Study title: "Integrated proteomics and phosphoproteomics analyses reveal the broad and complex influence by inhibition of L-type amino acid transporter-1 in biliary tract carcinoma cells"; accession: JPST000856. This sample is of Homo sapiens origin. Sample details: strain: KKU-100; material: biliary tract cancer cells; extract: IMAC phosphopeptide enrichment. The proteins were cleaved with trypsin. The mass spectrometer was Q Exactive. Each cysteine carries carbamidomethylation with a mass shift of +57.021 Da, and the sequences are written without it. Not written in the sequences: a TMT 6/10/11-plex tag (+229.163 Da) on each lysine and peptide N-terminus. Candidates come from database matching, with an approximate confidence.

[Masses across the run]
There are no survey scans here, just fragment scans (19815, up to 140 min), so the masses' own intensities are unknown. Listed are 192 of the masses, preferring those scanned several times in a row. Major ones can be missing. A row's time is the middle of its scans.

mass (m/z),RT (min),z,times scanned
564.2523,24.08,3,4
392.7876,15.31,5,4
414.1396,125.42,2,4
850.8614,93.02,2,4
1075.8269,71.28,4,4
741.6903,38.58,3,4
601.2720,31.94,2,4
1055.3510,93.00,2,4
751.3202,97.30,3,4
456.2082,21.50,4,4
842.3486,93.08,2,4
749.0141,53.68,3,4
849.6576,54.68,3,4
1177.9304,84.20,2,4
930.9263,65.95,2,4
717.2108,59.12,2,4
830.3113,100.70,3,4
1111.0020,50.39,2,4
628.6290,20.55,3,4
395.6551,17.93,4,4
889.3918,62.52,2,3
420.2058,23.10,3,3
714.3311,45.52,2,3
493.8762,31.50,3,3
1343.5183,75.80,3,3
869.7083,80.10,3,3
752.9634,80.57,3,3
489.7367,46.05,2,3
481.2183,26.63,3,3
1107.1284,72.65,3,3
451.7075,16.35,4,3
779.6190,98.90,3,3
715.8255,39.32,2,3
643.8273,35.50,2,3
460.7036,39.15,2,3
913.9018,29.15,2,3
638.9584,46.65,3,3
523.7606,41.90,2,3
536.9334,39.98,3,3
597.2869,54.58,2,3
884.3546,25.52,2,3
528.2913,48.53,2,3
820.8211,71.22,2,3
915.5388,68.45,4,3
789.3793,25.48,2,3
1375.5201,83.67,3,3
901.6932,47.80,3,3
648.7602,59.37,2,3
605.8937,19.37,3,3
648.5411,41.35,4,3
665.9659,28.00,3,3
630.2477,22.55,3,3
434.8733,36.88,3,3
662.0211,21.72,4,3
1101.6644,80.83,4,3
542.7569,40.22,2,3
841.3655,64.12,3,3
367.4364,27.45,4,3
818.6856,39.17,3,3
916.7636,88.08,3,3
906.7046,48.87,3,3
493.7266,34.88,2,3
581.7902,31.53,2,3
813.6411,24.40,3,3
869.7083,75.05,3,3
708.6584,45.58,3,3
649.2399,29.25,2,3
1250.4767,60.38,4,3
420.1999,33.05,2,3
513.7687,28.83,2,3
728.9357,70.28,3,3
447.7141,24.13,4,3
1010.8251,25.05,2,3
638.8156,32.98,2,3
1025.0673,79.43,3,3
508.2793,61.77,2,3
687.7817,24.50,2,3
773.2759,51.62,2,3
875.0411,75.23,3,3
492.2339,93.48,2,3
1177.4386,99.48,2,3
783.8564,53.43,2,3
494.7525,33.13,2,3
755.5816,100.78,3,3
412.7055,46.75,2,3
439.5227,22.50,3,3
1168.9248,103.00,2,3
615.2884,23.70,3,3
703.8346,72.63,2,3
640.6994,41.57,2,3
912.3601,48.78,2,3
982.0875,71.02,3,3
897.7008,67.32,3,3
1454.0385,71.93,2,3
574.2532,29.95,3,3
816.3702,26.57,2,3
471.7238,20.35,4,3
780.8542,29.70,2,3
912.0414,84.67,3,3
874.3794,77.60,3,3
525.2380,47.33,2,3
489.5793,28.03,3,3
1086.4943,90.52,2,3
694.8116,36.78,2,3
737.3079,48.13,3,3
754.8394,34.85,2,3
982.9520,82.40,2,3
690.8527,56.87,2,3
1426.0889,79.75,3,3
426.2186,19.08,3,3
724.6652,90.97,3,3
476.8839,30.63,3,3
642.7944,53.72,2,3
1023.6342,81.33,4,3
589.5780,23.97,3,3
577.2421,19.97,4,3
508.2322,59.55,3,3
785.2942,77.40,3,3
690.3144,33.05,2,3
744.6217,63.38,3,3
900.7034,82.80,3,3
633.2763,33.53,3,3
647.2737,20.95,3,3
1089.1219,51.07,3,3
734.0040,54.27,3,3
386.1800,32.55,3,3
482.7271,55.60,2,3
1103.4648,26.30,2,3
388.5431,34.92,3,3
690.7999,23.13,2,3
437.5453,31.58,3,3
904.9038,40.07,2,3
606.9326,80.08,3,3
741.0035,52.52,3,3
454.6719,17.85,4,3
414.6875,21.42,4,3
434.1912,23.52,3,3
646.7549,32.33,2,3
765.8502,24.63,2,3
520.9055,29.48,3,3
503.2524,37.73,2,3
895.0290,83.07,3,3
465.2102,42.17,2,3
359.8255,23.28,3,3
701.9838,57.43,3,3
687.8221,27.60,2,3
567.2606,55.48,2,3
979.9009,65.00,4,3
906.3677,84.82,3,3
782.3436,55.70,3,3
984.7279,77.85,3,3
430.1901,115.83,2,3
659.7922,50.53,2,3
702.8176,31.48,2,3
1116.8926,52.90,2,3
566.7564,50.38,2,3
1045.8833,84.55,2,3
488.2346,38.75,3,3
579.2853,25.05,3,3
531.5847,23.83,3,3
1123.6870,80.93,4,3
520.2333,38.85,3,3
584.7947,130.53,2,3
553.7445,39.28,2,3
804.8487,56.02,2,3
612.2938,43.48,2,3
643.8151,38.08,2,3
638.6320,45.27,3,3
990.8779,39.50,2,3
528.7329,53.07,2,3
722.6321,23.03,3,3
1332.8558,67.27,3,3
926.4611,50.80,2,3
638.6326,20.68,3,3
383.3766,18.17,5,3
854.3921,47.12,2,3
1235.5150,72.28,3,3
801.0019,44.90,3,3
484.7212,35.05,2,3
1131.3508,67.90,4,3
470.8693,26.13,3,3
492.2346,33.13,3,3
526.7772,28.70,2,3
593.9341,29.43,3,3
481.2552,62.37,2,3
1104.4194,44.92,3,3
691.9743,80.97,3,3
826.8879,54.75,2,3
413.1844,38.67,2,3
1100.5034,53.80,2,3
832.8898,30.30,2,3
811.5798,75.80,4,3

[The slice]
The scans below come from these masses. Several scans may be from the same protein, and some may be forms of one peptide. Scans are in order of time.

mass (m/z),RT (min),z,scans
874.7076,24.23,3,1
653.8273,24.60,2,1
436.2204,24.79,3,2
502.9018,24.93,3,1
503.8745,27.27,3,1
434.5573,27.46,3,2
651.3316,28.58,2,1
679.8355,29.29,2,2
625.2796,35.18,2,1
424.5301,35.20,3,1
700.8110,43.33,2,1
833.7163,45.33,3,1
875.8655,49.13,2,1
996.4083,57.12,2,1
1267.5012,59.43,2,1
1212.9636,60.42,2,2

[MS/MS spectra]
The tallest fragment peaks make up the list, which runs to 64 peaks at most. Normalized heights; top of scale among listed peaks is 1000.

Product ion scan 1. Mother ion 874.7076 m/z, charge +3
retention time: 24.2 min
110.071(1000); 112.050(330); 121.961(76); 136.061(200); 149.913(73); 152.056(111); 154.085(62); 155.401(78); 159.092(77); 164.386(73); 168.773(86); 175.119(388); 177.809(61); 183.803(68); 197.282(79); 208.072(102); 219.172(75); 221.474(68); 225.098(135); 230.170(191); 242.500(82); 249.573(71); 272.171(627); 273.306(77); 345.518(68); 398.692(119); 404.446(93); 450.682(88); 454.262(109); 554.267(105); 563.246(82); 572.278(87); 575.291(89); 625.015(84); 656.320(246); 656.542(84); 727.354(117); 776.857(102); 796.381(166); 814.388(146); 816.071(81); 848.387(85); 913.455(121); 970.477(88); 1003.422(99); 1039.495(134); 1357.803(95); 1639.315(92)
Proposed peptide: SHSDASVGSHSSTESEHGSSS(+79.97)PR as its M+1 isotope
Match probability: 0.65
Other possibilities: SHSDASVGSHSSTESEHGS(+79.97)SSPR as its M+1 isotope [0.10]; SHSDASVGSHSSTESEHGSS(+79.97)SPR as its M+1 isotope [0.10]
The doubt is over which residue is modified.
Source protein: Dynamin-binding protein (DNMBP, Q6XZF7)
Fragment ions (first sequence): {"110.071": "H immonium", "175.119": "y1+", "225.098": "int(HS)", "230.170": "cleaved tag", "272.171": "y2+", "398.692": "b6-H2O++", "454.262": "b2+", "572.278": "y6-H3PO4+", "656.320": "b4+", "727.354": "b5+", "796.381": "b6-H2O+", "814.388": "b6+", "913.455": "b7+", "970.477": "b8+", "1039.495": "b9-H2O+"}

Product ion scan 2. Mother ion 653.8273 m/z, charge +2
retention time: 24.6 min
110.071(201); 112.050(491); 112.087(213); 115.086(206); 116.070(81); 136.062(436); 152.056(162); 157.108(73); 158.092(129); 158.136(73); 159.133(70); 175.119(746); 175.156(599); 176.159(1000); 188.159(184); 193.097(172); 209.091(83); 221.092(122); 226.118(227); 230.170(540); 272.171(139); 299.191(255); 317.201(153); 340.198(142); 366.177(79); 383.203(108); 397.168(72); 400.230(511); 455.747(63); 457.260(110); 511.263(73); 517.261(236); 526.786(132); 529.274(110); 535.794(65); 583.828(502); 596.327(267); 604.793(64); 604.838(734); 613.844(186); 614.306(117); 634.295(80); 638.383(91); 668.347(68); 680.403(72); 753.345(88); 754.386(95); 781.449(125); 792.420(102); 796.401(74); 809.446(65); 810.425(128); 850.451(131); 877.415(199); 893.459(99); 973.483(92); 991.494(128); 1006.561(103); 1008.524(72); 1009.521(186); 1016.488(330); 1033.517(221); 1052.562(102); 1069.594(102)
Proposed peptide: S(+79.97)PQREPQR
Match probability: 0.98
Source protein: Serine/threonine-protein kinase PAK 4 (PAK4, O96013)
Fragment ions: {"112.087": "R-NH3 immonium", "157.108": "y1-H2O+", "158.092": "y1-NH3+", "175.119": "y1+", "230.170": "cleaved tag", "383.203": "y3-NH3+", "397.168": "b1+", "400.230": "y3+", "455.747": "y7++", "511.263": "y4-H2O+", "529.274": "y4+", "604.838": "prec-H3PO4++", "668.347": "y5-NH3+", "680.403": "b4-H3PO4+", "796.401": "y6-NH3+", "809.446": "b5-H3PO4+", "893.459": "y7-NH3+"}

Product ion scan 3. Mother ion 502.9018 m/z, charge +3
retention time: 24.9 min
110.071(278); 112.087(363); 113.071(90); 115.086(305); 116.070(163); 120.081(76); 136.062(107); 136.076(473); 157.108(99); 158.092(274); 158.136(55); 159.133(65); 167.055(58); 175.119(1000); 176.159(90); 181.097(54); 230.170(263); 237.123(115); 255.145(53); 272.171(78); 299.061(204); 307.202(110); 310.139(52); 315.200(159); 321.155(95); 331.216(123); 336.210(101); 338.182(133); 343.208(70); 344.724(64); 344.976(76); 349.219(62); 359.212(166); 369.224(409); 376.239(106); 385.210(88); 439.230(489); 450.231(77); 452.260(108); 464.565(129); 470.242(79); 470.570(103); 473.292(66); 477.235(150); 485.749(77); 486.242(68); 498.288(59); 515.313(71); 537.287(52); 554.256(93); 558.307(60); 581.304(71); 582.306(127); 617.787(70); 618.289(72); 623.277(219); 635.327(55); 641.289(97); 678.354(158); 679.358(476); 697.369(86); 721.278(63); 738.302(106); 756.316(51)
Proposed peptide: ERRDS(+79.97)DTYR
Match probability: 0.99
Source protein: Dual specificity protein kinase CLK3 (CLK3, P49761)
Fragment ions: {"112.087": "R-NH3 immonium", "136.076": "Y immonium", "157.108": "y1-H2O+", "158.092": "y1-NH3+", "175.119": "y1+", "230.170": "cleaved tag", "321.155": "y2-NH3+", "331.216": "a1+", "336.210": "b3++", "338.182": "y2+", "359.212": "b1+", "385.210": "b4-NH3++", "439.230": "y3+", "470.242": "prec-H3PO4+++", "485.749": "b6-H3PO4++", "498.288": "b2-NH3+", "515.313": "b2+", "554.256": "y4+", "623.277": "y5-H3PO4+", "738.302": "y6-H3PO4+"}

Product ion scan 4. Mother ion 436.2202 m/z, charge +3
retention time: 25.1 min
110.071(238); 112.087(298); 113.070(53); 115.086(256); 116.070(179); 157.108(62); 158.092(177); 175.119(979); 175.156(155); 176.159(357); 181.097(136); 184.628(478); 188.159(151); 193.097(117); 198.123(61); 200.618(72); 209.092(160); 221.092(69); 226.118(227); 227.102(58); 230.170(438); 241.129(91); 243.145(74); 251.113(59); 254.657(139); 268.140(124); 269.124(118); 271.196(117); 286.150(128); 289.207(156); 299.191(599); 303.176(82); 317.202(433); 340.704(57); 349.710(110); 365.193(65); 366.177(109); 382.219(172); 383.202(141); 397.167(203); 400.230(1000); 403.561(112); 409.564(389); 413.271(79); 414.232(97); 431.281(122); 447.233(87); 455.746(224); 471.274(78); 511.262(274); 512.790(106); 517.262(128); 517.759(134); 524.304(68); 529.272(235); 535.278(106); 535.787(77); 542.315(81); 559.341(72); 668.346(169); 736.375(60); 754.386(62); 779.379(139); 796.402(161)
The same neutral mass as scan 2, at another charge and at about the same time. Recurring here: that scan's b1+, y1+, y3+, y4+ and y7++.
Proposed peptide: S(+79.97)PQREPQR
Match probability: 0.99
Source protein: Serine/threonine-protein kinase PAK 4 (PAK4, O96013)
Fragment ions: {"112.087": "R-NH3 immonium", "157.108": "y1-H2O+", "158.092": "y1-NH3+", "175.119": "y1+", "200.618": "y3++", "230.170": "cleaved tag", "286.150": "y2-NH3+", "303.176": "y2+", "340.704": "b4-H3PO4++", "382.219": "y3-H2O+", "383.202": "y3-NH3+", "397.167": "b1+", "400.230": "y3+", "403.561": "prec-H3PO4+++", "447.233": "y7-NH3++", "455.746": "y7++", "511.262": "y4-H2O+", "524.304": "b3-H3PO4+", "529.272": "y4+", "668.346": "y5-NH3+", "736.375": "int(PQREPQ)", "796.402": "y6-NH3+"}

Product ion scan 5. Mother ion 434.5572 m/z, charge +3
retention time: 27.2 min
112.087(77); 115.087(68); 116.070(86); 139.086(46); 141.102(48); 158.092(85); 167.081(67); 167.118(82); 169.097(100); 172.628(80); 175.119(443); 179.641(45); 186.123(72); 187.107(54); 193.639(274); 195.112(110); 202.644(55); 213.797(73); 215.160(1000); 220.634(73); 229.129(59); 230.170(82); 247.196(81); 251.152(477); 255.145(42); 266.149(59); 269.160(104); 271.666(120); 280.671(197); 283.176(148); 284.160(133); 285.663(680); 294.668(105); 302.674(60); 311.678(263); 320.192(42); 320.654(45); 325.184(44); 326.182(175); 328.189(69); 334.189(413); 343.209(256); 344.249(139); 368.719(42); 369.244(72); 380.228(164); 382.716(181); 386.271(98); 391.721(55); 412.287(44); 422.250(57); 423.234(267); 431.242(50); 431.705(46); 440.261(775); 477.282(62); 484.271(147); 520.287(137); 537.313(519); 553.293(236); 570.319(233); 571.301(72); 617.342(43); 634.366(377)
Proposed peptide: RDS(+79.97)PPPPAR
Match probability: 0.99
Source protein: Serine/threonine-protein kinase PAK 4 (PAK4, O96013)
Fragment ions: {"112.087": "R-NH3 immonium", "141.102": "int(PA-CO)", "158.092": "y1-NH3+", "167.118": "int(PP-CO)", "169.097": "int(PA)", "175.119": "y1+", "193.639": "b1++", "195.112": "int(PP)", "220.634": "y4++", "229.129": "y2-NH3+", "230.170": "cleaved tag", "251.152": "b2++", "266.149": "int(PPA)", "269.160": "y5++", "285.663": "b3-H3PO4++", "326.182": "y3-NH3+", "334.189": "b4-H3PO4++", "343.209": "y3+", "382.716": "b5-H3PO4++", "386.271": "b1+", "422.250": "y4-H2O+", "423.234": "y4-NH3+", "431.242": "b6-H3PO4++", "431.705": "b5++", "440.261": "y4+", "484.271": "b2-NH3+", "520.287": "y5-NH3+", "537.313": "y5+", "570.319": "b3-H3PO4+", "617.342": "y6-NH3+", "634.366": "y6+"}

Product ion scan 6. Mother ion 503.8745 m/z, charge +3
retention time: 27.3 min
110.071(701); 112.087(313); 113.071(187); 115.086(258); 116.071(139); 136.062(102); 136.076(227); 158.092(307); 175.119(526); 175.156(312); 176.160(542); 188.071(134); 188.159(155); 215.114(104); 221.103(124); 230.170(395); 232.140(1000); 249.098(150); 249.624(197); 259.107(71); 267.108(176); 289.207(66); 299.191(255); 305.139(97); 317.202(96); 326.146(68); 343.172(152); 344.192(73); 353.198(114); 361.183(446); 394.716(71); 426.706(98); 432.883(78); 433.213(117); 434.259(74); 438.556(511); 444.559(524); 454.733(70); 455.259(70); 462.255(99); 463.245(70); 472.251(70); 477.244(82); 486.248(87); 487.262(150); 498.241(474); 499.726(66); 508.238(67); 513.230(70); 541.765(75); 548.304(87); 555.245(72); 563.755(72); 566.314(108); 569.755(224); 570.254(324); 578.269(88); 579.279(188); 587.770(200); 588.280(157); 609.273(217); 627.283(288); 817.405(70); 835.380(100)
Proposed peptide: S(+79.97)YS(+79.97)REHEGR
Match probability: 0.90
Other possibilities: SY(+79.97)S(+79.97)REHEGR [0.10]
The doubt is over which residue is modified.
Source protein: Dual specificity protein kinase CLK3 (CLK3, P49761)
Fragment ions (first sequence): {"110.071": "H immonium", "112.087": "R-NH3 immonium", "136.076": "Y immonium", "158.092": "y1-NH3+", "175.119": "y1+", "215.114": "y2-NH3+", "230.170": "cleaved tag", "232.140": "y2+", "249.624": "y4++", "305.139": "y5-H2O++", "343.172": "y3-H2O+", "361.183": "y3+", "426.706": "y7-H3PO4++", "462.255": "b2-H3PO4+", "498.241": "y4+", "508.238": "y8-H3PO4++", "609.273": "y5-H2O+", "627.283": "y5+"}

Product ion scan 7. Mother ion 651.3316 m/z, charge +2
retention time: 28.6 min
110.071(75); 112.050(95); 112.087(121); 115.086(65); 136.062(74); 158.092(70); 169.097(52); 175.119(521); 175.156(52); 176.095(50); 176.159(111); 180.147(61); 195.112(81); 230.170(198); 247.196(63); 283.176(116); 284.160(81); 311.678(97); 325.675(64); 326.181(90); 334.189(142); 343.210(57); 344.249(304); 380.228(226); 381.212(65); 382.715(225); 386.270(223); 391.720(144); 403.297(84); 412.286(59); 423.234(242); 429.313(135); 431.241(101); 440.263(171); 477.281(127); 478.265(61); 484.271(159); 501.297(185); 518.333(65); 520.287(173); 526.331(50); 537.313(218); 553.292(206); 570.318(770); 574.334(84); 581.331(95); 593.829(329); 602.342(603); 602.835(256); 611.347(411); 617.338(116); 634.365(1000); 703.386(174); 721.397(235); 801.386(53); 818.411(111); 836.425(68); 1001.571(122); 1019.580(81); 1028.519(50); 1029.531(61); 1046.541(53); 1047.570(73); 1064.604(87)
The same neutral mass as scan 5, at another charge. Recurring here: that scan's b1+, y1+, y3+, y4+, y5+ and y6+.
Proposed peptide: RDS(+79.97)PPPPAR
Match probability: 0.99
Source protein: Serine/threonine-protein kinase PAK 4 (PAK4, O96013)
Fragment ions: {"112.087": "R-NH3 immonium", "158.092": "y1-NH3+", "169.097": "int(PA)", "175.119": "y1+", "195.112": "int(PP)", "230.170": "cleaved tag", "326.181": "y3-NH3+", "334.189": "b4-H3PO4++", "343.210": "y3+", "382.715": "b5-H3PO4++", "386.270": "b1+", "423.234": "y4-NH3+", "431.241": "b6-H3PO4++", "440.263": "y4+", "484.271": "b2-NH3+", "501.297": "b2+", "520.287": "y5-NH3+", "537.313": "y5+", "570.318": "b3-H3PO4+", "602.342": "prec-H3PO4++", "617.338": "y6-NH3+", "634.365": "y6+", "703.386": "y7-H3PO4+", "818.411": "y8-H3PO4+"}

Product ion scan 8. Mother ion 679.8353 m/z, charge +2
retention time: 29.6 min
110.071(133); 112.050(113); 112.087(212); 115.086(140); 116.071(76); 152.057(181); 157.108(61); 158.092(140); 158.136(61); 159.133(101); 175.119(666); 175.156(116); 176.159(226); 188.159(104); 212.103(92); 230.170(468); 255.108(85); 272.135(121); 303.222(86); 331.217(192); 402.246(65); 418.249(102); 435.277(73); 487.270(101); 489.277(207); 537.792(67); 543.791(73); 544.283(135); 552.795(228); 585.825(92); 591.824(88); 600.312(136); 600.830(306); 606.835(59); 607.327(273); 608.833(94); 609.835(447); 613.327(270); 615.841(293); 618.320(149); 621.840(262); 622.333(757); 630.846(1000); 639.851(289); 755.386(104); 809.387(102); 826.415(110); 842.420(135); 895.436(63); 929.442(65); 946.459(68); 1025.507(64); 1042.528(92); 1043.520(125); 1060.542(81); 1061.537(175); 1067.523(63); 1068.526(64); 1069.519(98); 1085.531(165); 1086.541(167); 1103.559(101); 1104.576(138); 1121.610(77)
Proposed peptide: TSS(+79.97)RESLNR
Match probability: 0.90
Other possibilities: TS(+79.97)SRESLNR [0.05]
The doubt is over which residue is modified.
Source protein: Golgin subfamily A member 4 (GOLGA4, Q13439)
Fragment ions (first sequence): {"112.087": "R-NH3 immonium", "157.108": "y1-H2O+", "158.092": "y1-NH3+", "175.119": "y1+", "230.170": "cleaved tag", "272.135": "y2-NH3+", "303.222": "a1+", "331.217": "b1+", "402.246": "y3+", "418.249": "b2+", "487.270": "b3-H3PO4+", "489.277": "y4+", "543.791": "b8-H3PO4++", "600.312": "y5-H2O+", "618.320": "y5+", "630.846": "prec-H3PO4++"}

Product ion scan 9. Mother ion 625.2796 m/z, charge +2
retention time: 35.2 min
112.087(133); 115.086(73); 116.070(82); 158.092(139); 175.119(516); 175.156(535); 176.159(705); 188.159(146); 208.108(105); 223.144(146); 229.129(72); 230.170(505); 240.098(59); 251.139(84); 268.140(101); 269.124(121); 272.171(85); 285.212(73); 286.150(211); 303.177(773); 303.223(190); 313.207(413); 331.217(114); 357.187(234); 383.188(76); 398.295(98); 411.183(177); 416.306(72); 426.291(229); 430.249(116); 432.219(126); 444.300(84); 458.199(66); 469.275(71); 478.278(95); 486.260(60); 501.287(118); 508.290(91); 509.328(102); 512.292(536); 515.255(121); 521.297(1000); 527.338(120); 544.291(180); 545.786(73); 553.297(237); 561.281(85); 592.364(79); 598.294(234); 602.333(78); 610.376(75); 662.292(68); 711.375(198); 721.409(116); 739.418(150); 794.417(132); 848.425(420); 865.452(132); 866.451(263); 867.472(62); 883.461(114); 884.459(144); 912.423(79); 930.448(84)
Proposed peptide: T(+79.97)LM(+15.99)M(+15.99)EQR
Match probability: 0.99
Source protein: Solute carrier family 12 member 7 (SLC12A7, Q9Y666) (or a close relative)
Fragment ions: {"112.087": "R-NH3 immonium", "158.092": "y1-NH3+", "175.119": "y1+", "230.170": "cleaved tag", "286.150": "y2-NH3+", "303.177": "y2+", "383.188": "a1+", "411.183": "b1+", "426.291": "b2-H3PO4+", "432.219": "y3+", "515.255": "y4-CH4SO+", "662.292": "y5-CH4SO+"}

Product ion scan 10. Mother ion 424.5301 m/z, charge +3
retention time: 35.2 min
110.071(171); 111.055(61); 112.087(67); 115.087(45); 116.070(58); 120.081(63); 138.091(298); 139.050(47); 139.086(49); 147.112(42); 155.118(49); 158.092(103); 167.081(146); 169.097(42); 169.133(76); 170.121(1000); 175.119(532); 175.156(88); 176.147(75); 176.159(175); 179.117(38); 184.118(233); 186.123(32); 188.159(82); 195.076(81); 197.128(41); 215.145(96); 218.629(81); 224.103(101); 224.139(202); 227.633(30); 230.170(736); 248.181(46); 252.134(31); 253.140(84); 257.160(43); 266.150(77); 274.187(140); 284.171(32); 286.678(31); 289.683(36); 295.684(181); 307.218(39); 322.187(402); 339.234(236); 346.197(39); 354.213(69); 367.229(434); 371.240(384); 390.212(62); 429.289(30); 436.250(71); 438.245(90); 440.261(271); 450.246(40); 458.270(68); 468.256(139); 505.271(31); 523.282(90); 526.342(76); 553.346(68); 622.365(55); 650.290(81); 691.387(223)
Proposed peptide: HS(+79.97)SIS(+79.97)PVR
Match probability: 0.65
Other possibilities: HSS(+79.97)IS(+79.97)PVR [0.30]
The doubt is over which residue is modified.
Source protein: Cyclin-dependent kinase 12 (CDK12, Q9NYV4)
Fragment ions (first sequence): {"110.071": "H immonium", "112.087": "R-NH3 immonium", "158.092": "y1-NH3+", "175.119": "y1+", "184.118": "b1++", "186.123": "y3++", "218.629": "b2-H3PO4++", "230.170": "cleaved tag", "257.160": "y2-NH3+", "274.187": "y2+", "339.234": "a1+", "354.213": "y3-NH3+", "367.229": "b1+", "371.240": "y3+", "436.250": "b2-H3PO4+", "440.261": "y4-H3PO4+", "523.282": "b3-H3PO4+", "553.346": "y5-H3PO4+"}

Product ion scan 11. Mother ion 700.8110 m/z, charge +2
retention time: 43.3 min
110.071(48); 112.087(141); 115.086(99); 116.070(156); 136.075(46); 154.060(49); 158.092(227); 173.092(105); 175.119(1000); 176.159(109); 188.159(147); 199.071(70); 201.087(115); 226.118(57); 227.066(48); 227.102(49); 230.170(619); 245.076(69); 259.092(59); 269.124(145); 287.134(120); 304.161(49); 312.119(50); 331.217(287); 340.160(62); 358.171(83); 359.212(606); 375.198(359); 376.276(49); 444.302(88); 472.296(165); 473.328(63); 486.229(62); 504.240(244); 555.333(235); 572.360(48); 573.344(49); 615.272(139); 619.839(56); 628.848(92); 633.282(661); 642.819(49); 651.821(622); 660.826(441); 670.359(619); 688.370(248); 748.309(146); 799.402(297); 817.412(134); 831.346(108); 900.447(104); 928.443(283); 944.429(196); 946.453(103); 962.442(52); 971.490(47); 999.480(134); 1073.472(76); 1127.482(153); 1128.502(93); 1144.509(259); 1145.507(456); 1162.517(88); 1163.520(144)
Proposed peptide: ELT(+79.97)DEEAER
Match probability: 0.99
Source protein: Nuclear migration protein nudC (NUDC, Q9Y266)
Fragment ions: {"112.087": "R-NH3 immonium", "158.092": "y1-NH3+", "173.092": "int(EA-CO)", "175.119": "y1+", "201.087": "int(EA)", "227.066": "int(DE-H2O)", "230.170": "cleaved tag", "245.076": "int(DE)", "259.092": "int(EE)", "287.134": "y2-NH3+", "304.161": "y2+", "331.217": "a1+", "358.171": "y3-NH3+", "359.212": "b1+", "375.198": "y3+", "444.302": "a2+", "472.296": "b2+", "486.229": "y4-H2O+", "504.240": "y4+", "555.333": "b3-H3PO4+", "615.272": "y5-H2O+", "633.282": "y5+", "651.821": "prec-H3PO4++", "670.359": "b4-H3PO4+", "748.309": "y6+", "799.402": "b5-H3PO4+", "831.346": "y7-H3PO4+", "928.443": "b6-H3PO4+", "944.429": "y8-H3PO4+", "999.480": "b7-H3PO4+"}

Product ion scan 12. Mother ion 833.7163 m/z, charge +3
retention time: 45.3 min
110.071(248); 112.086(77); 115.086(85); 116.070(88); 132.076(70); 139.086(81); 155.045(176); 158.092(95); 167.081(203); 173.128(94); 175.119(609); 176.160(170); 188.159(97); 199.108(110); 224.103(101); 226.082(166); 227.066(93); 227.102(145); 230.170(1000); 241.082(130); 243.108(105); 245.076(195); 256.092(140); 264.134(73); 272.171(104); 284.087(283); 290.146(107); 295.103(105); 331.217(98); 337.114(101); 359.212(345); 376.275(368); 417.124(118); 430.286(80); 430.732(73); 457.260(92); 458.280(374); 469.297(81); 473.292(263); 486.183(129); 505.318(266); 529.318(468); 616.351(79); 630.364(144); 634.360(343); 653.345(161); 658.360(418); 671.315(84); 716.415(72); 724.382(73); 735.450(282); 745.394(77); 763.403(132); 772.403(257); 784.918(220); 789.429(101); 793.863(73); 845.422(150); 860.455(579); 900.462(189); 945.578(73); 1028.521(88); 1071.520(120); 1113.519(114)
Proposed peptide: EVAENQQNQS(+79.97)SDPEEEK
Match probability: 0.50
Other possibilities: EVAENQQNQSS(+79.97)DPEEEK [0.45]
The doubt is over which residue is modified.
Source protein: Band 4.1-like protein 2 (EPB41L2, O43491)
Fragment ions (first sequence): {"230.170": "cleaved tag", "331.217": "a1+", "359.212": "b1+", "376.275": "y1+", "430.286": "a2+", "430.732": "y5++", "458.280": "b2+", "505.318": "y2+", "529.318": "b3+", "616.351": "y3-H2O+", "630.364": "a4+", "634.360": "y3+", "658.360": "b4+", "745.394": "y4-H2O+", "763.403": "y4+", "772.403": "b5+", "860.455": "y5+", "900.462": "b6+", "1028.521": "b7+"}

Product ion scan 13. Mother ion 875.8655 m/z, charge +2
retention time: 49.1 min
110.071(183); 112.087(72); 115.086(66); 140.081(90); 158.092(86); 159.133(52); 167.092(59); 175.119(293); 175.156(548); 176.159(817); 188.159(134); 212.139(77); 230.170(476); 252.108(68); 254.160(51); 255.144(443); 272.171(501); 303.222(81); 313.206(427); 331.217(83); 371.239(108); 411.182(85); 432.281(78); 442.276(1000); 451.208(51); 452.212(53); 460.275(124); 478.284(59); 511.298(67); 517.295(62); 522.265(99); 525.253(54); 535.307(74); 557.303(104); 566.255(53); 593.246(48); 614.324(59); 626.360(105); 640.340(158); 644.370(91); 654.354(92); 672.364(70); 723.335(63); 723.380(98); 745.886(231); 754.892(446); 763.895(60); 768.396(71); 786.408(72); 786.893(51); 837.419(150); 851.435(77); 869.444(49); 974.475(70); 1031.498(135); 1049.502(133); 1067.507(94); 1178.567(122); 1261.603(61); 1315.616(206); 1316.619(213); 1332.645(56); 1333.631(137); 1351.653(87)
Proposed peptide: T(+79.97)FGHNT(+79.97)M(+15.99)DAVPR
Match probability: 0.99
Source protein: Solute carrier family 12 member 2 (SLC12A2, P55011)
Fragment ions: {"110.071": "H immonium", "112.087": "R-NH3 immonium", "158.092": "y1-NH3+", "175.119": "y1+", "230.170": "cleaved tag", "254.160": "y2-H2O+", "255.144": "y2-NH3+", "272.171": "y2+", "371.239": "y3+", "411.182": "b1+", "442.276": "y4+", "451.208": "y8-H3PO4++", "460.275": "b2-H3PO4+", "517.295": "b3-H3PO4+", "557.303": "y5+", "640.340": "y6-CH4SO+", "654.354": "b4-H3PO4+", "768.396": "b5-H3PO4+"}

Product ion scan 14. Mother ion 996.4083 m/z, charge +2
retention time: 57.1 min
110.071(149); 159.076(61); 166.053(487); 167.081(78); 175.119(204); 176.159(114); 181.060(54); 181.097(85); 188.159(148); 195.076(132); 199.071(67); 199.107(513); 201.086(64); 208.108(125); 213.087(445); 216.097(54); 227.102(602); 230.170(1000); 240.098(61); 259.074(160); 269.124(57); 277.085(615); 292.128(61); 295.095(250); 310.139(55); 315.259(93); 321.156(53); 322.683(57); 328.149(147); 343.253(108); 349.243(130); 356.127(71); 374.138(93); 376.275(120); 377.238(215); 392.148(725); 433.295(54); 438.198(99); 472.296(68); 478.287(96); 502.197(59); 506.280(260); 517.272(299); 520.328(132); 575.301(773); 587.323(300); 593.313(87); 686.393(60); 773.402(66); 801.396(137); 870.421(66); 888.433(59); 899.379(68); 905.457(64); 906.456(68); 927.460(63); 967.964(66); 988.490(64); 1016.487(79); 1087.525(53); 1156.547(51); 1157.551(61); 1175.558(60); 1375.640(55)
Proposed peptide: FES(+79.97)PESQASAEQPEM(+15.99)
Match probability: 0.98
Source protein: Vacuolar protein sorting-associated protein 26A (VPS26A, O75436)
Fragment ions: {"166.053": "y1+", "230.170": "cleaved tag", "277.085": "y2-H2O+", "295.095": "y2+", "328.149": "y3-CH4SO+", "349.243": "a1+", "374.138": "y3-H2O+", "377.238": "b1+", "392.148": "y3+", "478.287": "a2+", "502.197": "y4-H2O+", "506.280": "b2+", "575.301": "b3-H3PO4+", "801.396": "b5-H3PO4+", "888.433": "b6-H3PO4+", "899.379": "b5+", "1016.487": "b7-H3PO4+", "1087.525": "b8-H3PO4+"}

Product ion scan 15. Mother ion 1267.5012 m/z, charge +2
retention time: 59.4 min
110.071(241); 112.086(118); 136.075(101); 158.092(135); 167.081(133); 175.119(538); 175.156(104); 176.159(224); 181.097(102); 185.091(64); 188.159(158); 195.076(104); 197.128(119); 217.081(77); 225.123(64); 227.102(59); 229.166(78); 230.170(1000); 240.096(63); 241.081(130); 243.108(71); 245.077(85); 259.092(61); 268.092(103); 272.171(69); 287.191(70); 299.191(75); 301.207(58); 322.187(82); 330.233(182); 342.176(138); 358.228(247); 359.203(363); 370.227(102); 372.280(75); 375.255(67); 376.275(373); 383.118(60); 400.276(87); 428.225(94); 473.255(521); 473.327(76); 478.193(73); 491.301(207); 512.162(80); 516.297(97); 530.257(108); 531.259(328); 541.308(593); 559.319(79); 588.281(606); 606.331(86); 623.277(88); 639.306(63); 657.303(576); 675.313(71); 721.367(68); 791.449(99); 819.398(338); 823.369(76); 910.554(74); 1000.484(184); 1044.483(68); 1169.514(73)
Proposed peptide: QDDSPS(+79.97)GASYGQDYDLS(+79.97)PSR
Match probability: 0.40
Other possibilities: QDDS(+79.97)PSGASYGQDYDLS(+79.97)PSR [0.20]; QDDSPSGASY(+79.97)GQDYDLS(+79.97)PSR [0.15]; QDDSPSGAS(+79.97)YGQDYDLS(+79.97)PSR [0.15]
The doubt is over which residue is modified.
Source protein: Cyclin-dependent kinase 12 (CDK12, Q9NYV4)
Fragment ions (first sequence): {"112.086": "R-NH3 immonium", "136.075": "Y immonium", "158.092": "y1-NH3+", "167.081": "int(SP-H2O)", "175.119": "y1+", "185.091": "int(SP)", "230.170": "cleaved tag", "330.233": "a1+", "342.176": "y3-NH3+", "358.228": "b1+", "359.203": "y3+", "428.225": "y4-H3PO4+", "473.255": "b2+", "541.308": "y5-H3PO4+", "588.281": "b3+", "657.303": "b4-H2O+", "675.313": "b4+", "819.398": "y7-H3PO4+"}

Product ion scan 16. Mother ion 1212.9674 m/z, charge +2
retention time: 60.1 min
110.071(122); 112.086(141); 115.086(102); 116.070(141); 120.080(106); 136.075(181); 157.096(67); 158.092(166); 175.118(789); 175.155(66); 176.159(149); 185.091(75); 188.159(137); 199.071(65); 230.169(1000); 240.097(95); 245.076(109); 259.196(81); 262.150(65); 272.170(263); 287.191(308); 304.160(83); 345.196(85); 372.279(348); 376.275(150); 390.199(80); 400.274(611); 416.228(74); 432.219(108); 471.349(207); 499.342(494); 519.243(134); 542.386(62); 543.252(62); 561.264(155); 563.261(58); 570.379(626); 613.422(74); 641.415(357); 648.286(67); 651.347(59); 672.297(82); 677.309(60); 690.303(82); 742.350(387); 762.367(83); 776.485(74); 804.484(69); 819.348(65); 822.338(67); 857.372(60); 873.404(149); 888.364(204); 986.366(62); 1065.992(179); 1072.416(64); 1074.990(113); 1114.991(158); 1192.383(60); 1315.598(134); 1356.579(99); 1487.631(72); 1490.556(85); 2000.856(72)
Proposed peptide: CEERS(+79.97)PS(+79.97)FGEDYYGPSR
Match probability: 0.90
Source protein: Dual specificity protein kinase CLK3 (CLK3, P49761)
Fragment ions: {"112.086": "R-NH3 immonium", "120.080": "F immonium", "136.075": "Y immonium", "158.092": "y1-NH3+", "175.118": "y1+", "230.169": "cleaved tag", "262.150": "y2+", "390.199": "b1+", "416.228": "y4+", "519.243": "b2+", "648.286": "b3+", "742.350": "y6+", "857.372": "y7+", "873.404": "b5-H3PO4+", "1356.579": "y12-H3PO4+"}

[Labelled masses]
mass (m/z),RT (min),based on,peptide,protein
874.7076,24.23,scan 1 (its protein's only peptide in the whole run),SHSDASVGSHSSTESEHGSSS(+79.97)PR as its M+1 isotope (site uncertain),DNMBP (rests on one peptide)
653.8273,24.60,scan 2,S(+79.97)PQREPQR,PAK4
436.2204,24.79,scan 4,S(+79.97)PQREPQR,PAK4
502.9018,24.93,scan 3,ERRDS(+79.97)DTYR,CLK3
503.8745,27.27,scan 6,S(+79.97)YS(+79.97)REHEGR (site uncertain),CLK3
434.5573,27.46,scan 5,RDS(+79.97)PPPPAR,PAK4
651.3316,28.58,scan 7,RDS(+79.97)PPPPAR,PAK4
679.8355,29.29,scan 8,TSS(+79.97)RESLNR (site uncertain),GOLGA4
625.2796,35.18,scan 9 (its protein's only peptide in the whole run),T(+79.97)LM(+15.99)M(+15.99)EQR,SLC12A7 (or a close relative) (rests on one peptide)
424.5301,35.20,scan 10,HS(+79.97)SIS(+79.97)PVR (site uncertain),CDK12
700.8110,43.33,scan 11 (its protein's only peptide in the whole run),ELT(+79.97)DEEAER,NUDC (rests on one peptide)
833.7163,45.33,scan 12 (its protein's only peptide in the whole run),EVAENQQNQS(+79.97)SDPEEEK (site uncertain),EPB41L2 (rests on one peptide)
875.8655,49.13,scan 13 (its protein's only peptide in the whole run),T(+79.97)FGHNT(+79.97)M(+15.99)DAVPR,SLC12A2 (rests on one peptide)
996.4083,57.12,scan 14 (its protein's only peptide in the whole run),FES(+79.97)PESQASAEQPEM(+15.99),VPS26A (rests on one peptide)
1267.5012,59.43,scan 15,QDDSPS(+79.97)GASYGQDYDLS(+79.97)PSR (site uncertain),CDK12
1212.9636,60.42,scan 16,CEERS(+79.97)PS(+79.97)FGEDYYGPSR,CLK3

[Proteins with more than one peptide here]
- Scans 2, 4, 5 and 7: 2 peptides of Serine/threonine-protein kinase PAK 4 (PAK4, O96013). These scans cover residues 102-110 and 291-298 of its 591 residues.
- Scans 3, 6 and 16: 3 peptides of Dual specificity protein kinase CLK3 (CLK3, P49761). These scans cover residues 25-33 and 63-88 of its 490 residues.
- Scans 10 and 15: 2 peptides of Cyclin-dependent kinase 12 (CDK12, Q9NYV4). These scans cover residues 233-252 and 381-388 of its 1490 residues.